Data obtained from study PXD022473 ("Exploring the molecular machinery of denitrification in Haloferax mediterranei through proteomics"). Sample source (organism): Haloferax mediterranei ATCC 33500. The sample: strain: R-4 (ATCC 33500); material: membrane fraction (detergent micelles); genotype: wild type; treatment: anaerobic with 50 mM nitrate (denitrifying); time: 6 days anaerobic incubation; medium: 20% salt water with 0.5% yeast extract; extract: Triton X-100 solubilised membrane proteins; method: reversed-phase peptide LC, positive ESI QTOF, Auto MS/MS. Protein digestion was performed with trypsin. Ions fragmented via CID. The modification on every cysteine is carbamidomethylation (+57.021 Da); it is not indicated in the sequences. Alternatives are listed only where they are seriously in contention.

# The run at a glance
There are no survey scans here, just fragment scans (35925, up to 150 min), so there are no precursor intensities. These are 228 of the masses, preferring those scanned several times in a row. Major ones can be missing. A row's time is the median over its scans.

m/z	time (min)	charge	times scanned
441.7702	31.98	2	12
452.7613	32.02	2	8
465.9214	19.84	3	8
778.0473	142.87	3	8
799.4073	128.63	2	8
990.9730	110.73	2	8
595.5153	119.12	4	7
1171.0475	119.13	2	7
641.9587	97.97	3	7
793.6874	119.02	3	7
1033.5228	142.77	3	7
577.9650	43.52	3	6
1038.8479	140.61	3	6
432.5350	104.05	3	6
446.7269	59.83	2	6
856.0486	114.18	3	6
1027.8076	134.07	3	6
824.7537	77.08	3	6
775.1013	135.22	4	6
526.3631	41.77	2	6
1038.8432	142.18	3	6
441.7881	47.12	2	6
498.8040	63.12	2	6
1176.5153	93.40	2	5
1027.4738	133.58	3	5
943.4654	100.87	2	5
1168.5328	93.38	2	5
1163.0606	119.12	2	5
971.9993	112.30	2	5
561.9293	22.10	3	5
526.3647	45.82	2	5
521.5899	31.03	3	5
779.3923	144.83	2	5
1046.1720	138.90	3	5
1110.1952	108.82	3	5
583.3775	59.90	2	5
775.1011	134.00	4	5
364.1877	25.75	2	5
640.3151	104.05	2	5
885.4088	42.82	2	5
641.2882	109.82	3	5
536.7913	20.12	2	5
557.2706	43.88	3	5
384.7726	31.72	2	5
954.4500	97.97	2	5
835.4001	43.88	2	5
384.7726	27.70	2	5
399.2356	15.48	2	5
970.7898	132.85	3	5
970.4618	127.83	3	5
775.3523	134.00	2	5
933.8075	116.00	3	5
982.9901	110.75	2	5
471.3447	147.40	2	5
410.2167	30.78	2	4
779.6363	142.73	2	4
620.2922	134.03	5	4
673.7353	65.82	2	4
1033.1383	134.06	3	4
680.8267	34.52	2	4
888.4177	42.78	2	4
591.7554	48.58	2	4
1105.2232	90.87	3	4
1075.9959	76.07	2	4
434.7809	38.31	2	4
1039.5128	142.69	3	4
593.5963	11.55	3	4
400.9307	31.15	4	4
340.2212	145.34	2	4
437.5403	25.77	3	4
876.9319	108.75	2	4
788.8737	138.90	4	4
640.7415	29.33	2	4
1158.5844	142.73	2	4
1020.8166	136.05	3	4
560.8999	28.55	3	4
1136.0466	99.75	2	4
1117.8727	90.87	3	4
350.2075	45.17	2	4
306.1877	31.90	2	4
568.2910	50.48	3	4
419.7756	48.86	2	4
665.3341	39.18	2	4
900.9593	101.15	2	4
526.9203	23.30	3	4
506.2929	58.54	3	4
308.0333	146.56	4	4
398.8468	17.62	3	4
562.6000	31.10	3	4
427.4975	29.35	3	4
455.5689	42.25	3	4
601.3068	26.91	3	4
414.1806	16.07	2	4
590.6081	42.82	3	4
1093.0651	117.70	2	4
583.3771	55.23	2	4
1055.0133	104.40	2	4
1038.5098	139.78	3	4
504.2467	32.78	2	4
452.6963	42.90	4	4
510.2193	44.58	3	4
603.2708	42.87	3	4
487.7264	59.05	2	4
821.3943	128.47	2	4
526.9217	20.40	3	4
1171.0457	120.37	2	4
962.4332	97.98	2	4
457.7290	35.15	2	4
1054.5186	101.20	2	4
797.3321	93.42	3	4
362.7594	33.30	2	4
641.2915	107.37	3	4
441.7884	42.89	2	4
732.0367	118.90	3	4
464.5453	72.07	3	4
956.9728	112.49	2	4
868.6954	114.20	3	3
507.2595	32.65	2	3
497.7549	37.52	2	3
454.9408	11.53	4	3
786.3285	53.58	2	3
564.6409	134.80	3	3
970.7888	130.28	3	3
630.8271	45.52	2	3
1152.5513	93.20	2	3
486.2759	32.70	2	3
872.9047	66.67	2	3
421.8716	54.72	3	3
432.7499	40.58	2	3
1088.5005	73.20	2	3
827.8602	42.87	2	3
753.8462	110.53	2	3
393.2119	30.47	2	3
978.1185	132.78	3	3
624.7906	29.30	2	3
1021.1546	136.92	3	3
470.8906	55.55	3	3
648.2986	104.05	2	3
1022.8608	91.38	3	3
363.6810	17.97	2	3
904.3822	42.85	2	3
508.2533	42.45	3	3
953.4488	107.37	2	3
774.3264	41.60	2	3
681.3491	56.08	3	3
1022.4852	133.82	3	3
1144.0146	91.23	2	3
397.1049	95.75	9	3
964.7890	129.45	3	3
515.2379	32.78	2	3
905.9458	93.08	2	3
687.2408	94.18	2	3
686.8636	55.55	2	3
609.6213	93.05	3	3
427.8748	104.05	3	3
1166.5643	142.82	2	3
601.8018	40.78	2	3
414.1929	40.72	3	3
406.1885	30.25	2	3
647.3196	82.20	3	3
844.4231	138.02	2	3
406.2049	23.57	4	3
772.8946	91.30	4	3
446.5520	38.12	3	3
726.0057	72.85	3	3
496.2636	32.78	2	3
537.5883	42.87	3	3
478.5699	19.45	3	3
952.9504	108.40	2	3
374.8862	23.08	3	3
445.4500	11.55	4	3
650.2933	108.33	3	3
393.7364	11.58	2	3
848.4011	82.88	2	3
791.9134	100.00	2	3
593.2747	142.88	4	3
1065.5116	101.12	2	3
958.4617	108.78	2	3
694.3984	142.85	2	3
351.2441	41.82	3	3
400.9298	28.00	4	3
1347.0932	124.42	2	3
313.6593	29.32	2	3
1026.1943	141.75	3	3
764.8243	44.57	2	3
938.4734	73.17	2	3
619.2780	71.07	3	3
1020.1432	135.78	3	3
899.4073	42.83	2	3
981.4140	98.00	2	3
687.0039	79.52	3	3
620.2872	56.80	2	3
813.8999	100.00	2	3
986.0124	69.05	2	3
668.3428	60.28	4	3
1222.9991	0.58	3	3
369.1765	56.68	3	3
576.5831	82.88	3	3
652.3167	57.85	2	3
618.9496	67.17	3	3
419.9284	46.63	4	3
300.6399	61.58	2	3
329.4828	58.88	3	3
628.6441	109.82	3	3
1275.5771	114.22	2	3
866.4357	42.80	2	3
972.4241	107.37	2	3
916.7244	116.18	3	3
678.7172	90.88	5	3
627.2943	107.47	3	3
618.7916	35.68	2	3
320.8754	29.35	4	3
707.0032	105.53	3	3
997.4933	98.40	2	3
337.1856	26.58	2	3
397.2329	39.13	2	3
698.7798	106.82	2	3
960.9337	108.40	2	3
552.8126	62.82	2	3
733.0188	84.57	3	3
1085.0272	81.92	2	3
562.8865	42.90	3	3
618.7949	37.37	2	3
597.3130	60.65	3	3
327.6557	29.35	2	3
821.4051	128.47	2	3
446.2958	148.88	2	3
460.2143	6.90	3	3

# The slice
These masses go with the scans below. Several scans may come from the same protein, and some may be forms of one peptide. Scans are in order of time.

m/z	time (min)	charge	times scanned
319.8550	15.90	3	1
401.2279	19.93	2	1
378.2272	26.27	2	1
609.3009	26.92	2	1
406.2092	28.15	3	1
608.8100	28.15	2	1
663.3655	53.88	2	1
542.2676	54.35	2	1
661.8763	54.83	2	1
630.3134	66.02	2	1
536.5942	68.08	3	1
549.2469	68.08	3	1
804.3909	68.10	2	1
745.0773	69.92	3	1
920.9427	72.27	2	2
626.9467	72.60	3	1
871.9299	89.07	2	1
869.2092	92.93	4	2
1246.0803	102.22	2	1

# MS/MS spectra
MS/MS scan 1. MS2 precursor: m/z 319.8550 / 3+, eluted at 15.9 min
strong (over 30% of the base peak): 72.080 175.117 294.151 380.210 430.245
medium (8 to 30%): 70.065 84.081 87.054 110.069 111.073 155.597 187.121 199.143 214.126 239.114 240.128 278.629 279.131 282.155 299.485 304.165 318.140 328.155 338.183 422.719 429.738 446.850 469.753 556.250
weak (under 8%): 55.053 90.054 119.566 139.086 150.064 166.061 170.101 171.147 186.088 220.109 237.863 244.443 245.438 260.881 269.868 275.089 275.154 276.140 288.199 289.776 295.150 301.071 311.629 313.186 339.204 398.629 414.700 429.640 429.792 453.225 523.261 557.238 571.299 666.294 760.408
Assigned peaks: none
Ranking: no confident match

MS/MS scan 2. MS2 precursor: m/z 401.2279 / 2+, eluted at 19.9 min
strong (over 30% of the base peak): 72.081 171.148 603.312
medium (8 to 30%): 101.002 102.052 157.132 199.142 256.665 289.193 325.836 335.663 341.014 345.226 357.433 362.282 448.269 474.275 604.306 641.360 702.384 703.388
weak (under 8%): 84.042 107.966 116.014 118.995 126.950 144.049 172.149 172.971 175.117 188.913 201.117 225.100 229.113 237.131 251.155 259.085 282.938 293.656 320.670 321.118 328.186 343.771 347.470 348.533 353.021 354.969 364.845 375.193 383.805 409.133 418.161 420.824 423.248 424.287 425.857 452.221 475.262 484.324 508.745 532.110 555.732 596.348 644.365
Assigned peaks: 175.117 [y1+]; 345.226 [y3+]; 474.275 [y4+]; 603.312 [y5+]; 702.384 [y6+]; 199.142 [b2+]; 328.186 [b3+]; 171.148 [a2+]; 72.081 [imm(V)]; 172.149 [a2+ isotope]
Ranking:
1. VVEEGLR - 90%
From: Mechanosensitive ion channel family protein (BM92_12150, M0IVM7)

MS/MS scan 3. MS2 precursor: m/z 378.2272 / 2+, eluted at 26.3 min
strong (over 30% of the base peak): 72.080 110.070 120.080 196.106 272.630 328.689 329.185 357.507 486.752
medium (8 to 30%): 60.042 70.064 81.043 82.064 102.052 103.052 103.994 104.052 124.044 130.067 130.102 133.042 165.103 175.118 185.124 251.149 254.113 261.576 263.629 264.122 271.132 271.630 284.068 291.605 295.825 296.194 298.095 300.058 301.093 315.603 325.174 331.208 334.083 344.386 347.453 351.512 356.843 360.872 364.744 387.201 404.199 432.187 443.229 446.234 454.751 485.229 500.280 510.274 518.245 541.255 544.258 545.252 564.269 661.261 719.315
Assigned peaks: 175.118 [y1+]; 331.208 [y3+]; 446.234 [y4+]; 328.689 [y6++]; 70.064 [imm(P)]; 72.080 [imm(V)]
Ranking:
1. VPIDVGR - 35%
2. VPIDGVR - 25%
3. none of these - 40%
The evidence is split between these peptides.

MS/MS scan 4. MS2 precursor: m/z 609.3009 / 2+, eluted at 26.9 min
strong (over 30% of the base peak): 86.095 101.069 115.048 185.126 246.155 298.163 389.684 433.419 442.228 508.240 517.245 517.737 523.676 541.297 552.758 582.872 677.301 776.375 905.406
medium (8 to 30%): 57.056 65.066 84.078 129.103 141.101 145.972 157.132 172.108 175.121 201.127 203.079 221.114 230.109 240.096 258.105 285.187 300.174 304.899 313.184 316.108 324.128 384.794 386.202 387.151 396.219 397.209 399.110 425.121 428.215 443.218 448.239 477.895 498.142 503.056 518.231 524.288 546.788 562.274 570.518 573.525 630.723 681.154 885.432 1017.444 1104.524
Assigned peaks: 175.121 [y1+]; 246.155 [y2+]; 448.239 [y4+]; 562.274 [y5+]; 677.301 [y6+]; 776.375 [y7+]; 905.406 [y8+]; 517.245 [y9++]; 1104.524 [y10+]; 552.758 [y10++]; 185.126 [b2+]; 313.184 [b3+]; 442.228 [b4+]; 541.297 [b5+]; 508.240 [y9-H2O++]; 157.132 [a2+]; 285.187 [a3+]; 428.215 [int. AQEV]; 86.095 [imm(L/I)]; 101.069 [imm(Q)]
Ranking:
1. IAQEVN[Deamidated]NAMAR - 90%
2. IAQEVNN[Deamidated]AMAR - 5%
The fragments leave the site open.
From: Extracellular solute-binding protein (rbsB-2, I3R826)

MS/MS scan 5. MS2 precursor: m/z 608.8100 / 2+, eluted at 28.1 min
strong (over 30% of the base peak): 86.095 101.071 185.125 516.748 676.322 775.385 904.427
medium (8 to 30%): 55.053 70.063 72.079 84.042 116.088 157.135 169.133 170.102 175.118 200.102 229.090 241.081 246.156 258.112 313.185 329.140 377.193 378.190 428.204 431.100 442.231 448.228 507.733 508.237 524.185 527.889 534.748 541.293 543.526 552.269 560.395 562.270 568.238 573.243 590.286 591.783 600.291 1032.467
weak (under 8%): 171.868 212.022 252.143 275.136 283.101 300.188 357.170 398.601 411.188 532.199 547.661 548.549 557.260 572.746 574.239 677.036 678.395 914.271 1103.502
Against scan 4, the neutral mass is about 0.98 Da lighter. Shared peaks include that scan's b2+, b3+, b4+, b5+, y1+, y2+, y4+ and y5+. Moved by the same mass, divided by the ion's charge: scan 4's y6+ to 676.322, y7+ to 775.385, y8+ to 904.427, y9++ to 516.748, y10++ to 552.269.
Assigned peaks: 175.118 [y1+]; 246.156 [y2+]; 377.193 [y3+]; 448.228 [y4+]; 562.270 [y5+]; 676.322 [y6+]; 775.385 [y7+]; 904.427 [y8+]; 516.748 [y9++]; 552.269 [y10++]; 185.125 [b2+]; 313.185 [b3+]; 442.231 [b4+]; 541.293 [b5+]; 507.733 [y9-H2O++]; 508.237 [y9-NH3++]; 157.135 [a2+]; 600.291 [precursor-NH3++]; 200.102 [int. AQ]; 229.090 [int. NN]; 72.079 [imm(V)]; 86.095 [imm(L/I)]; 101.071 [imm(Q)]
Ranking:
1. IAQEVNNAMAR - 99%
From: Extracellular solute-binding protein (rbsB-2, I3R826)

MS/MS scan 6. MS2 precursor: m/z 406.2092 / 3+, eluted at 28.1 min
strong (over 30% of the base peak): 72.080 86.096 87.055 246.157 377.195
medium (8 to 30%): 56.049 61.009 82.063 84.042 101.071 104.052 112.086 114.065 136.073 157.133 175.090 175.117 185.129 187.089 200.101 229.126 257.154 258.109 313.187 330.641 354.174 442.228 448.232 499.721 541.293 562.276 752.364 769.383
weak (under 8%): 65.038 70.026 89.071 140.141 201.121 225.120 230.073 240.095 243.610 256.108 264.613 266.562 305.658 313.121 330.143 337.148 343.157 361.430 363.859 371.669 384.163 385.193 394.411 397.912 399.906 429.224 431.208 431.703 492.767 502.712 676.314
Same neutral mass as scan 5, in a different charge state and at about the same time. Recurring here: scan 5's b4+, b5+, y1+, y2+, y3+, y4+, y5+ and y6+.
Assigned peaks: 175.117 [y1+]; 246.157 [y2+]; 377.195 [y3+]; 448.232 [y4+]; 562.276 [y5+]; 676.314 [y6+]; 185.129 [b2+]; 313.187 [b3+]; 442.228 [b4+]; 541.293 [b5+]; 769.383 [b7+]; 229.126 [y2-NH3+]; 431.208 [y4-NH3+]; 752.364 [b7-NH3+]; 157.133 [a2+]; 200.101 [int. AQ]; 240.095 [int. QE-H2O]; 258.109 [int. QE]; 72.080 [imm(V)]; 86.096 [imm(L/I)]; 87.055 [imm(N)]; 101.071 [imm(Q)]; 104.052 [imm(M)]; 112.086 [imm(R-NH3)]
Ranking:
1. IAQEVNNAMAR - 99%
From: Extracellular solute-binding protein (rbsB-2, I3R826)

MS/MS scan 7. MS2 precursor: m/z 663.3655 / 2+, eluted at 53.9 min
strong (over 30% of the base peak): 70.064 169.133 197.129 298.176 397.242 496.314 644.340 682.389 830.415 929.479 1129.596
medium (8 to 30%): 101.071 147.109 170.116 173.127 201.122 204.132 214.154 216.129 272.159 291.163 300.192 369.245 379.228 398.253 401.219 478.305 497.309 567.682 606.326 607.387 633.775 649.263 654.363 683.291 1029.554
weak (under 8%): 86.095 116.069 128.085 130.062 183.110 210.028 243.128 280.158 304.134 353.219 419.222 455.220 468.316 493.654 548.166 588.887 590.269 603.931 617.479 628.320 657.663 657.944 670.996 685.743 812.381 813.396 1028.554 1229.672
Assigned peaks: 204.132 [y2+]; 291.163 [y3+]; 419.222 [y4+]; 644.340 [y6+]; 830.415 [y7+]; 929.479 [y8+]; 1028.554 [y9+]; 1129.596 [y10+]; 197.129 [b2+]; 298.176 [b3+]; 397.242 [b4+]; 496.314 [b5+]; 682.389 [b6+]; 401.219 [y4-H2O+]; 813.396 [y7-NH3+]; 606.326 [y11-NH3++]; 379.228 [b4-H2O+]; 478.305 [b5-H2O+]; 169.133 [a2+]; 468.316 [a5+]; 654.363 [precursor-H2O++]; 173.127 [int. VT-CO]; 183.110 [int. VT-H2O]; 201.122 [int. VT]; 300.192 [int. VTV]; 70.064 [imm(P)]; 101.071 [imm(Q)]
Ranking:
1. PVTVVWPQQSGK - 99%
From: Extracellular solute-binding protein (rbsB-2, I3R826)

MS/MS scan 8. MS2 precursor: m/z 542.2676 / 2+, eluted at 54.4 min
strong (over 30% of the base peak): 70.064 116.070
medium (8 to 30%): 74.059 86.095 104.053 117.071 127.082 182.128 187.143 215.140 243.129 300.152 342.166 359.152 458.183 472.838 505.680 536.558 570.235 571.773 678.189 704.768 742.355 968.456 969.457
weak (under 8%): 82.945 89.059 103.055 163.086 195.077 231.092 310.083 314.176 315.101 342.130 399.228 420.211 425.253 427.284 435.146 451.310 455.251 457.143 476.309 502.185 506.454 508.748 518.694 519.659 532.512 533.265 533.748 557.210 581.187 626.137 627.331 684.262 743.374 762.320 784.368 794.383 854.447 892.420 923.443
Assigned peaks: 116.070 [y1+]; 342.166 [y3+]; 784.368 [y7+]; 243.129 [b2+]; 300.152 [b3+]; 399.228 [b4+]; 627.331 [b6+]; 742.355 [b7+]; 968.456 [b9+]; 215.140 [a2+]; 533.265 [precursor-H2O++]; 533.748 [precursor-NH3++]; 342.130 [int. DPE]; 70.064 [imm(P)]; 86.095 [imm(L/I)]; 117.071 [y1+ isotope]; 969.457 [b9+ isotope]
Ranking:
1. IEGVLDDPEP - 95%
From: Mechanosensitive ion channel family protein (BM92_12150, M0IVM7)

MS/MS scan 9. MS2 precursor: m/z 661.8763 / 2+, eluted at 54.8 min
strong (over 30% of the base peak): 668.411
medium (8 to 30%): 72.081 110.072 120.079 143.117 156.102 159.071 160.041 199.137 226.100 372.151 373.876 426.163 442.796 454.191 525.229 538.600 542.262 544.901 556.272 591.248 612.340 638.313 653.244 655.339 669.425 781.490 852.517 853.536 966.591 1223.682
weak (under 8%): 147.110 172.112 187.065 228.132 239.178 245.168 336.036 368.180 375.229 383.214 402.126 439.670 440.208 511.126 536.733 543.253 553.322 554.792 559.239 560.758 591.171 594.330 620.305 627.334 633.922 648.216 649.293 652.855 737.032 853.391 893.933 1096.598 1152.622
Assigned peaks: 668.411 [y6+]; 781.490 [y7+]; 852.517 [y8+]; 966.591 [y9+]; 1152.622 [y11+]; 1223.682 [y12+]; 612.340 [y12++]; 228.132 [b3+]; 542.262 [b6+]; 655.339 [b7+]; 454.191 [b5-NH3+]; 525.229 [b6-NH3+]; 638.313 [b7-NH3+]; 594.330 [b12-H2O++]; 143.117 [a2+]; 372.151 [int. AGEN]; 72.081 [imm(V)]
Ranking:
1. VAGENAIPRPVTV - 99%
From: Extracellular solute-binding protein (rbsB-2, I3R826)

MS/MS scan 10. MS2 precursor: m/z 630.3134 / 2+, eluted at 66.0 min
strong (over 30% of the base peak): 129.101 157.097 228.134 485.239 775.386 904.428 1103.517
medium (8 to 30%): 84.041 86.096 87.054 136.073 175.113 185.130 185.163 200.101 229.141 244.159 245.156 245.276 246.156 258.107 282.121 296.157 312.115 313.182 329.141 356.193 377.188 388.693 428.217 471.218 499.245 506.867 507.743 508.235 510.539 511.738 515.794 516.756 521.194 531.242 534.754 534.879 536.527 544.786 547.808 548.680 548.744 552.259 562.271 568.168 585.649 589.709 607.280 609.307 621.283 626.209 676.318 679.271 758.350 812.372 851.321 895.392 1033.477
Relative to scan 6, this peptide measures about 43.01 Da heavier. Recurring here: scan 6's y2+, y5+ and y6+. Moved by the same mass: scan 6's b2+ to 228.134, b3+ to 356.193, b4+ to 485.239.
Assigned peaks: 246.156 [y2+]; 562.271 [y5+]; 676.318 [y6+]; 775.386 [y7+]; 904.428 [y8+]; 1103.517 [y10+]; 552.259 [y10++]; 157.097 [b1+]; 228.134 [b2+]; 356.193 [b3+]; 485.239 [b4+]; 507.743 [y9-H2O++]; 508.235 [y9-NH3++]; 129.101 [a1+]; 200.101 [int. AQ]; 258.107 [int. QE]; 471.218 [int. QEVN]; 86.096 [imm(L/I)]; 87.054 [imm(N)]
Ranking:
1. [Carbamyl]-IAQEVNNAMAR - 90%
From: Extracellular solute-binding protein (rbsB-2, I3R826)

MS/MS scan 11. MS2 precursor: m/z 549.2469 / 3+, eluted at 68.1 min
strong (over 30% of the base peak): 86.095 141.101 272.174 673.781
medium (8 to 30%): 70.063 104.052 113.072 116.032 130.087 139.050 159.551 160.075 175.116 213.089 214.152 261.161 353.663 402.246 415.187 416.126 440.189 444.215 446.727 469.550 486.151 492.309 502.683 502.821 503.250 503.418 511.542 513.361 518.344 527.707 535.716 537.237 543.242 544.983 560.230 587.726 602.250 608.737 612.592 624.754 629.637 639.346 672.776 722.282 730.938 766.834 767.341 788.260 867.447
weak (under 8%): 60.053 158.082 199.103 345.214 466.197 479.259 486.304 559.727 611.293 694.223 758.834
Assigned peaks: 175.116 [y1+]; 402.246 [y4+]; 559.727 [y10++]; 673.781 [y12++]; 766.834 [y13++]; 502.683 [y9-NH3++]; 608.737 [y11-NH3++]; 272.174 [a2+]; 543.242 [precursor-H2O+++]; 70.063 [imm(P)]; 86.095 [imm(L/I)]; 767.341 [y13++ isotope]
Ranking:
1. LWIDPDESSYGAVR, carrying a calcium ion in place of two protons (+37.947 Da) at an undetermined site - 30%
2. none of these - 70%
From: Mechanosensitive ion channel family protein (BM92_12150, M0IVM7), if the peptide is right

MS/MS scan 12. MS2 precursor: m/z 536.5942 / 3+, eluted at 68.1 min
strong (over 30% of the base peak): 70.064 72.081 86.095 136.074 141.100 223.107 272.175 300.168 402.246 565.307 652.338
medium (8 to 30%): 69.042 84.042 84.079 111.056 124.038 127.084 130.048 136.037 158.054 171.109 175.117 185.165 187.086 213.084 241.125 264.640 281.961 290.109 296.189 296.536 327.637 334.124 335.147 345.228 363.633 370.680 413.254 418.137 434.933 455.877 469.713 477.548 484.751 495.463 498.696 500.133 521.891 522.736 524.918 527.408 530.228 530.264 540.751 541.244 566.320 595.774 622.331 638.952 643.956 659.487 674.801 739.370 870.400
Assigned peaks: 175.117 [y1+]; 345.228 [y3+]; 402.246 [y4+]; 565.307 [y5+]; 652.338 [y6+]; 739.370 [y7+]; 540.751 [y10++]; 300.168 [b2+]; 413.254 [b3+]; 272.175 [a2+]; 70.064 [imm(P)]; 72.081 [imm(V)]; 86.095 [imm(L/I)]; 136.074 [imm(Y)]
Ranking:
1. LWIDPDESSYGAVR - 99%
From: Mechanosensitive ion channel family protein (BM92_12150, M0IVM7)

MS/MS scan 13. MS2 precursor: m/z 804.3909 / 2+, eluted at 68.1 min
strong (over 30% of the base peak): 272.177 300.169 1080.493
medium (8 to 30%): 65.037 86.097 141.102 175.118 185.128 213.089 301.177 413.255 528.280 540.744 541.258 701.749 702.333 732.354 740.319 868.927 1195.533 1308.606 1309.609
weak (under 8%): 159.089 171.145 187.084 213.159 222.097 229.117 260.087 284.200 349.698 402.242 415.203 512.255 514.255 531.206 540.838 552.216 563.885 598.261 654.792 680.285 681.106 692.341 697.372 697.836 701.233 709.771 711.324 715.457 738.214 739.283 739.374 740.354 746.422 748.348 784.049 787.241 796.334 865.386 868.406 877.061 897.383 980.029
Same neutral mass as scan 12, in a different charge state and at about the same time. Recurring here: scan 12's b2+, b3+, y1+, y4+, y7+ and y10++.
Assigned peaks: 175.118 [y1+]; 402.242 [y4+]; 739.374 [y7+]; 868.406 [y8+]; 1080.493 [y10+]; 540.744 [y10++]; 1195.533 [y11+]; 598.261 [y11++]; 1308.606 [y12+]; 300.169 [b2+]; 413.255 [b3+]; 528.280 [b4+]; 740.354 [b6+]; 272.177 [a2+]; 229.117 [int. ID]; 86.097 [imm(L/I)]
Ranking:
1. LWIDPDESSYGAVR - 99%
From: Mechanosensitive ion channel family protein (BM92_12150, M0IVM7)

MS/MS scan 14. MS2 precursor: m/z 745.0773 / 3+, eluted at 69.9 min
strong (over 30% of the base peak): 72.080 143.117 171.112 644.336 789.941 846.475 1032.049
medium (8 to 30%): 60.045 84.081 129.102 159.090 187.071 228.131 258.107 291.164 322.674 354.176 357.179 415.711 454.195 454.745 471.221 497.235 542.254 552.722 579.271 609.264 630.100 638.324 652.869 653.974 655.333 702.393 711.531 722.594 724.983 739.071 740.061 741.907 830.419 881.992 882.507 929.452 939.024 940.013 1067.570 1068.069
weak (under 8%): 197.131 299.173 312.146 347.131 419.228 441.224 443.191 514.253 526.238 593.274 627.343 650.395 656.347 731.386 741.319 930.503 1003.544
Against scan 7, the neutral mass is about 907.49 Da heavier. The peaks in common include scan 7's y3+, y4+, y6+ and y7+.
Assigned peaks: 291.164 [y3+]; 419.228 [y4+]; 644.336 [y6+]; 322.674 [y6++]; 830.419 [y7+]; 415.711 [y7++]; 789.941 [y14++]; 846.475 [y15++]; 881.992 [y16++]; 939.024 [y17++]; 1003.544 [y18++]; 1032.049 [y19++]; 1067.570 [y20++]; 171.112 [b2+]; 228.131 [b3+]; 357.179 [b4+]; 471.221 [b5+]; 542.254 [b6+]; 655.333 [b7+]; 454.745 [b9++]; 652.869 [b13++]; 702.393 [b14++]; 129.102 [y1-H2O+]; 930.503 [y17-NH3++]; 454.195 [b5-NH3+]; 638.324 [b7-NH3+]; 143.117 [a2+]; 627.343 [a7+]; 739.071 [precursor-H2O+++]; 187.071 [int. GE]; 258.107 [int. AGE]; 354.176 [int. PQQ]; 650.395 [int. PRPVTV]; 60.045 [imm(S)]; 72.080 [imm(V)]; 84.081 [imm(K-NH3)]; 159.090 [imm(W)]; 1068.069 [y20++ isotope]
Ranking:
1. VAGENAIPRPVTVVWPQQSGK - 99%
From: Extracellular solute-binding protein (rbsB-2, I3R826)

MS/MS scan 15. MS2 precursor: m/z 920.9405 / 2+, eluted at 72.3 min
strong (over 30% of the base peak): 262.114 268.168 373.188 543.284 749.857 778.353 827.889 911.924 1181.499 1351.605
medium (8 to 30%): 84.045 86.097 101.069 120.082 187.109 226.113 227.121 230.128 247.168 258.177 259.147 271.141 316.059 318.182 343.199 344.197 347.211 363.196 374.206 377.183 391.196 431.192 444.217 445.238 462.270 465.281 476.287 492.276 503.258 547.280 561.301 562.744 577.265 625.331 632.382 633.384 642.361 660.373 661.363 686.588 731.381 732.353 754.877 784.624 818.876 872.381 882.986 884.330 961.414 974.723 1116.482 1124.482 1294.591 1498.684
Assigned peaks: 503.258 [y4+]; 731.381 [y6+]; 961.414 [y8+]; 1124.482 [y9+]; 562.744 [y9++]; 1181.499 [y10+]; 1294.591 [y11+]; 1351.605 [y12+]; 1498.684 [y13+]; 749.857 [y13++]; 778.353 [y14++]; 827.889 [y15++]; 187.109 [b2+]; 343.199 [b4+]; 547.280 [b6+]; 660.373 [b7+]; 818.876 [y15-H2O++]; 268.168 [b3-H2O+]; 642.361 [b7-H2O+]; 258.177 [a3+]; 911.924 [precursor-H2O++]; 318.182 [int. FGI]; 391.196 [int. SVGF]; 84.045 [imm(E-H2O)]; 86.097 [imm(L/I)]; 120.082 [imm(F)]
Ranking:
1. VSVGFGIGYDDDIEQAR - 99%
From: Mechanosensitive ion channel family protein (BM92_12150, M0IVM7)

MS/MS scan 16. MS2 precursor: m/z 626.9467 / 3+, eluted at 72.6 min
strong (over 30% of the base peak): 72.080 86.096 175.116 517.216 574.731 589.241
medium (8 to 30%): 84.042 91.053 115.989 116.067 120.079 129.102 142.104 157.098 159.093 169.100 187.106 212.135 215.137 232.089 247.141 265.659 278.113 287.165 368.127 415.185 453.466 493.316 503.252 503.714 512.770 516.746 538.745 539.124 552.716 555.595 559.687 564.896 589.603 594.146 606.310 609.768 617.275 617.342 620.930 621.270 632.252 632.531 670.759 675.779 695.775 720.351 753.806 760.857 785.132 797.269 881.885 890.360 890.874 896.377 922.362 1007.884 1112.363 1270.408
Assigned peaks: none
Ranking: unknown

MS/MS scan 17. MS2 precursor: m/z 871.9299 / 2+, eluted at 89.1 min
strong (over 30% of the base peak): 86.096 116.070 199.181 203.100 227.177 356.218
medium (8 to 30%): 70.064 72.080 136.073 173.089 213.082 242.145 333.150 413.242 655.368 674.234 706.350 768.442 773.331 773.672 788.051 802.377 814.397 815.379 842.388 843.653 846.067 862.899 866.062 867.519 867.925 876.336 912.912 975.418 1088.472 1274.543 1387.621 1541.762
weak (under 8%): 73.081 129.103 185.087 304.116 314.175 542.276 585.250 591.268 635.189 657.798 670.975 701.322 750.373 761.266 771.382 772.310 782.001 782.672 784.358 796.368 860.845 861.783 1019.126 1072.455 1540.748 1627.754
Assigned peaks: none
Ranking: no reliable match

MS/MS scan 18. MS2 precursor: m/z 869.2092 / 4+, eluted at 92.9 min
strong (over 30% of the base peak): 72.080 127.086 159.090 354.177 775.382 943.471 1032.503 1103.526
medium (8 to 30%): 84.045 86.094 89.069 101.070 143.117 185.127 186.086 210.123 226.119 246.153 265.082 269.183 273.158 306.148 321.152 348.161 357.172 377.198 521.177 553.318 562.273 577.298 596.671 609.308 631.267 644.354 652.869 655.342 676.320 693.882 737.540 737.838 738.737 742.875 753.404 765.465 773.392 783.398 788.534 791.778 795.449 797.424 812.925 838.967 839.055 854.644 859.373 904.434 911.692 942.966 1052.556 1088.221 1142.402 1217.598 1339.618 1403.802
Assigned peaks: 246.153 [y2+]; 377.198 [y3+]; 562.273 [y5+]; 676.320 [y6+]; 775.382 [y7+]; 904.434 [y8+]; 1032.503 [y9+]; 1103.526 [y10+]; 942.966 [y17++]; 357.172 [b4+]; 655.342 [b7+]; 652.869 [b13++]; 1403.802 [b14+]; 795.449 [b15++]; 753.404 [b21+++]; 210.123 [b3-H2O+]; 644.354 [b13-NH3++]; 693.882 [b14-NH3++]; 143.117 [a2+]; 185.127 [int. AI]; 186.086 [int. NA]; 226.119 [int. PQ]; 354.177 [int. PQQ]; 72.080 [imm(V)]; 84.045 [imm(E-H2O)]; 86.094 [imm(L/I)]; 101.070 [imm(Q)]; 159.090 [imm(W)]; 943.471 [y17++ isotope]
Ranking:
1. VAGENAIPRPVTVVWPQQSGK[Carbamyl]IAQEVNNAMAR - 35%
2. none of these - 65%
From: Extracellular solute-binding protein (rbsB-2, I3R826), if the peptide is right

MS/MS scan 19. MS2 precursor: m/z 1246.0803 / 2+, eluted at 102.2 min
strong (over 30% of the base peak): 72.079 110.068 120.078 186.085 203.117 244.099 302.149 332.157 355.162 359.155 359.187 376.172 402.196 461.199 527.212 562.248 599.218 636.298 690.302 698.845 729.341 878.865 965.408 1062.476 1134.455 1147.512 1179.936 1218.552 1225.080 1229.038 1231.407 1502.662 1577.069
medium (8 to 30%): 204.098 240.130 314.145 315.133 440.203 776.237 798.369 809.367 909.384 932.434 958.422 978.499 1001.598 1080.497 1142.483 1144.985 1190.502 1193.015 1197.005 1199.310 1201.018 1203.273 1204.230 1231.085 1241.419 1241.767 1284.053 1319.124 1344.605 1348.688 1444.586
Assigned peaks: 204.098 [y2+]; 332.157 [y3+]; 461.199 [y4+]; 562.248 [y5+]; 690.302 [y6+]; 932.434 [y8+]; 1147.512 [y10+]; 1218.552 [y11+]; 402.196 [b3+]; 958.422 [b8+]; 1344.605 [b12+]; 1080.497 [b19++]; 186.085 [y2-H2O+]; 314.145 [y3-H2O+]; 315.133 [y3-NH3+]; 809.367 [b7-H2O+]; 1142.483 [b10-H2O+]; 1193.015 [b21-NH3++]; 355.162 [int. PEQ]; 359.155 [int. EQT]
Ranking:
1. EK[Carbamyl]TPEQAMSDLASQLEQTEQNA - 40%
2. none of these - 60%
From: Extracellular solute-binding protein (rbsB-2, I3R826), if the peptide is right

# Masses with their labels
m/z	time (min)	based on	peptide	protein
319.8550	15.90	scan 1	unlabelled	-
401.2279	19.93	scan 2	VVEEGLR	Mechanosensitive ion channel family protein (M0IVM7)
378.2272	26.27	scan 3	VPIDVGR (only a guess)	-
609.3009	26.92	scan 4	IAQEVN[Deamidated]NAMAR (site uncertain)	rbsB-2
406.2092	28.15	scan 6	IAQEVNNAMAR	rbsB-2
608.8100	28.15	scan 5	IAQEVNNAMAR	rbsB-2
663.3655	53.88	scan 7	PVTVVWPQQSGK	rbsB-2
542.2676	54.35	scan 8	IEGVLDDPEP	Mechanosensitive ion channel family protein (M0IVM7)
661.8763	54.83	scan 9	VAGENAIPRPVTV	rbsB-2
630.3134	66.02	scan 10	[Carbamyl]-IAQEVNNAMAR	rbsB-2
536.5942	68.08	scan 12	LWIDPDESSYGAVR	Mechanosensitive ion channel family protein (M0IVM7)
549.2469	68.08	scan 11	LWIDPDESSYGAVR + a calcium ion in place of two protons (+37.947 Da) (site open) (only a guess)	Mechanosensitive ion channel family protein (M0IVM7), if the peptide is right
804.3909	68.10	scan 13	LWIDPDESSYGAVR	Mechanosensitive ion channel family protein (M0IVM7)
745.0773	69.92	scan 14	VAGENAIPRPVTVVWPQQSGK	rbsB-2
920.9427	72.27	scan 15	VSVGFGIGYDDDIEQAR	Mechanosensitive ion channel family protein (M0IVM7)
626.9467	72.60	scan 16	unlabelled	-
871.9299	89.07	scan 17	unlabelled	-
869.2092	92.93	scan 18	VAGENAIPRPVTVVWPQQSGK[Carbamyl]IAQEVNNAMAR (only a guess)	rbsB-2, if the peptide is right
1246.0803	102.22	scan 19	EK[Carbamyl]TPEQAMSDLASQLEQTEQNA (only a guess)	rbsB-2, if the peptide is right

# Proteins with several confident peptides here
- Scans 2, 8, 12, 13 and 15: 4 peptides of Mechanosensitive ion channel family protein (BM92_12150, M0IVM7). These scans cover residues 47-53, 184-200, 210-219 and 237-250 of its 293 residues. Scan 11 may belong here too.
- Scans 4, 5, 6, 7, 9, 10 and 14: 4 peptides of Extracellular solute-binding protein (rbsB-2, I3R826). These scans cover residues 458-489 of its 511 residues. Scans 18 and 19 may belong here too.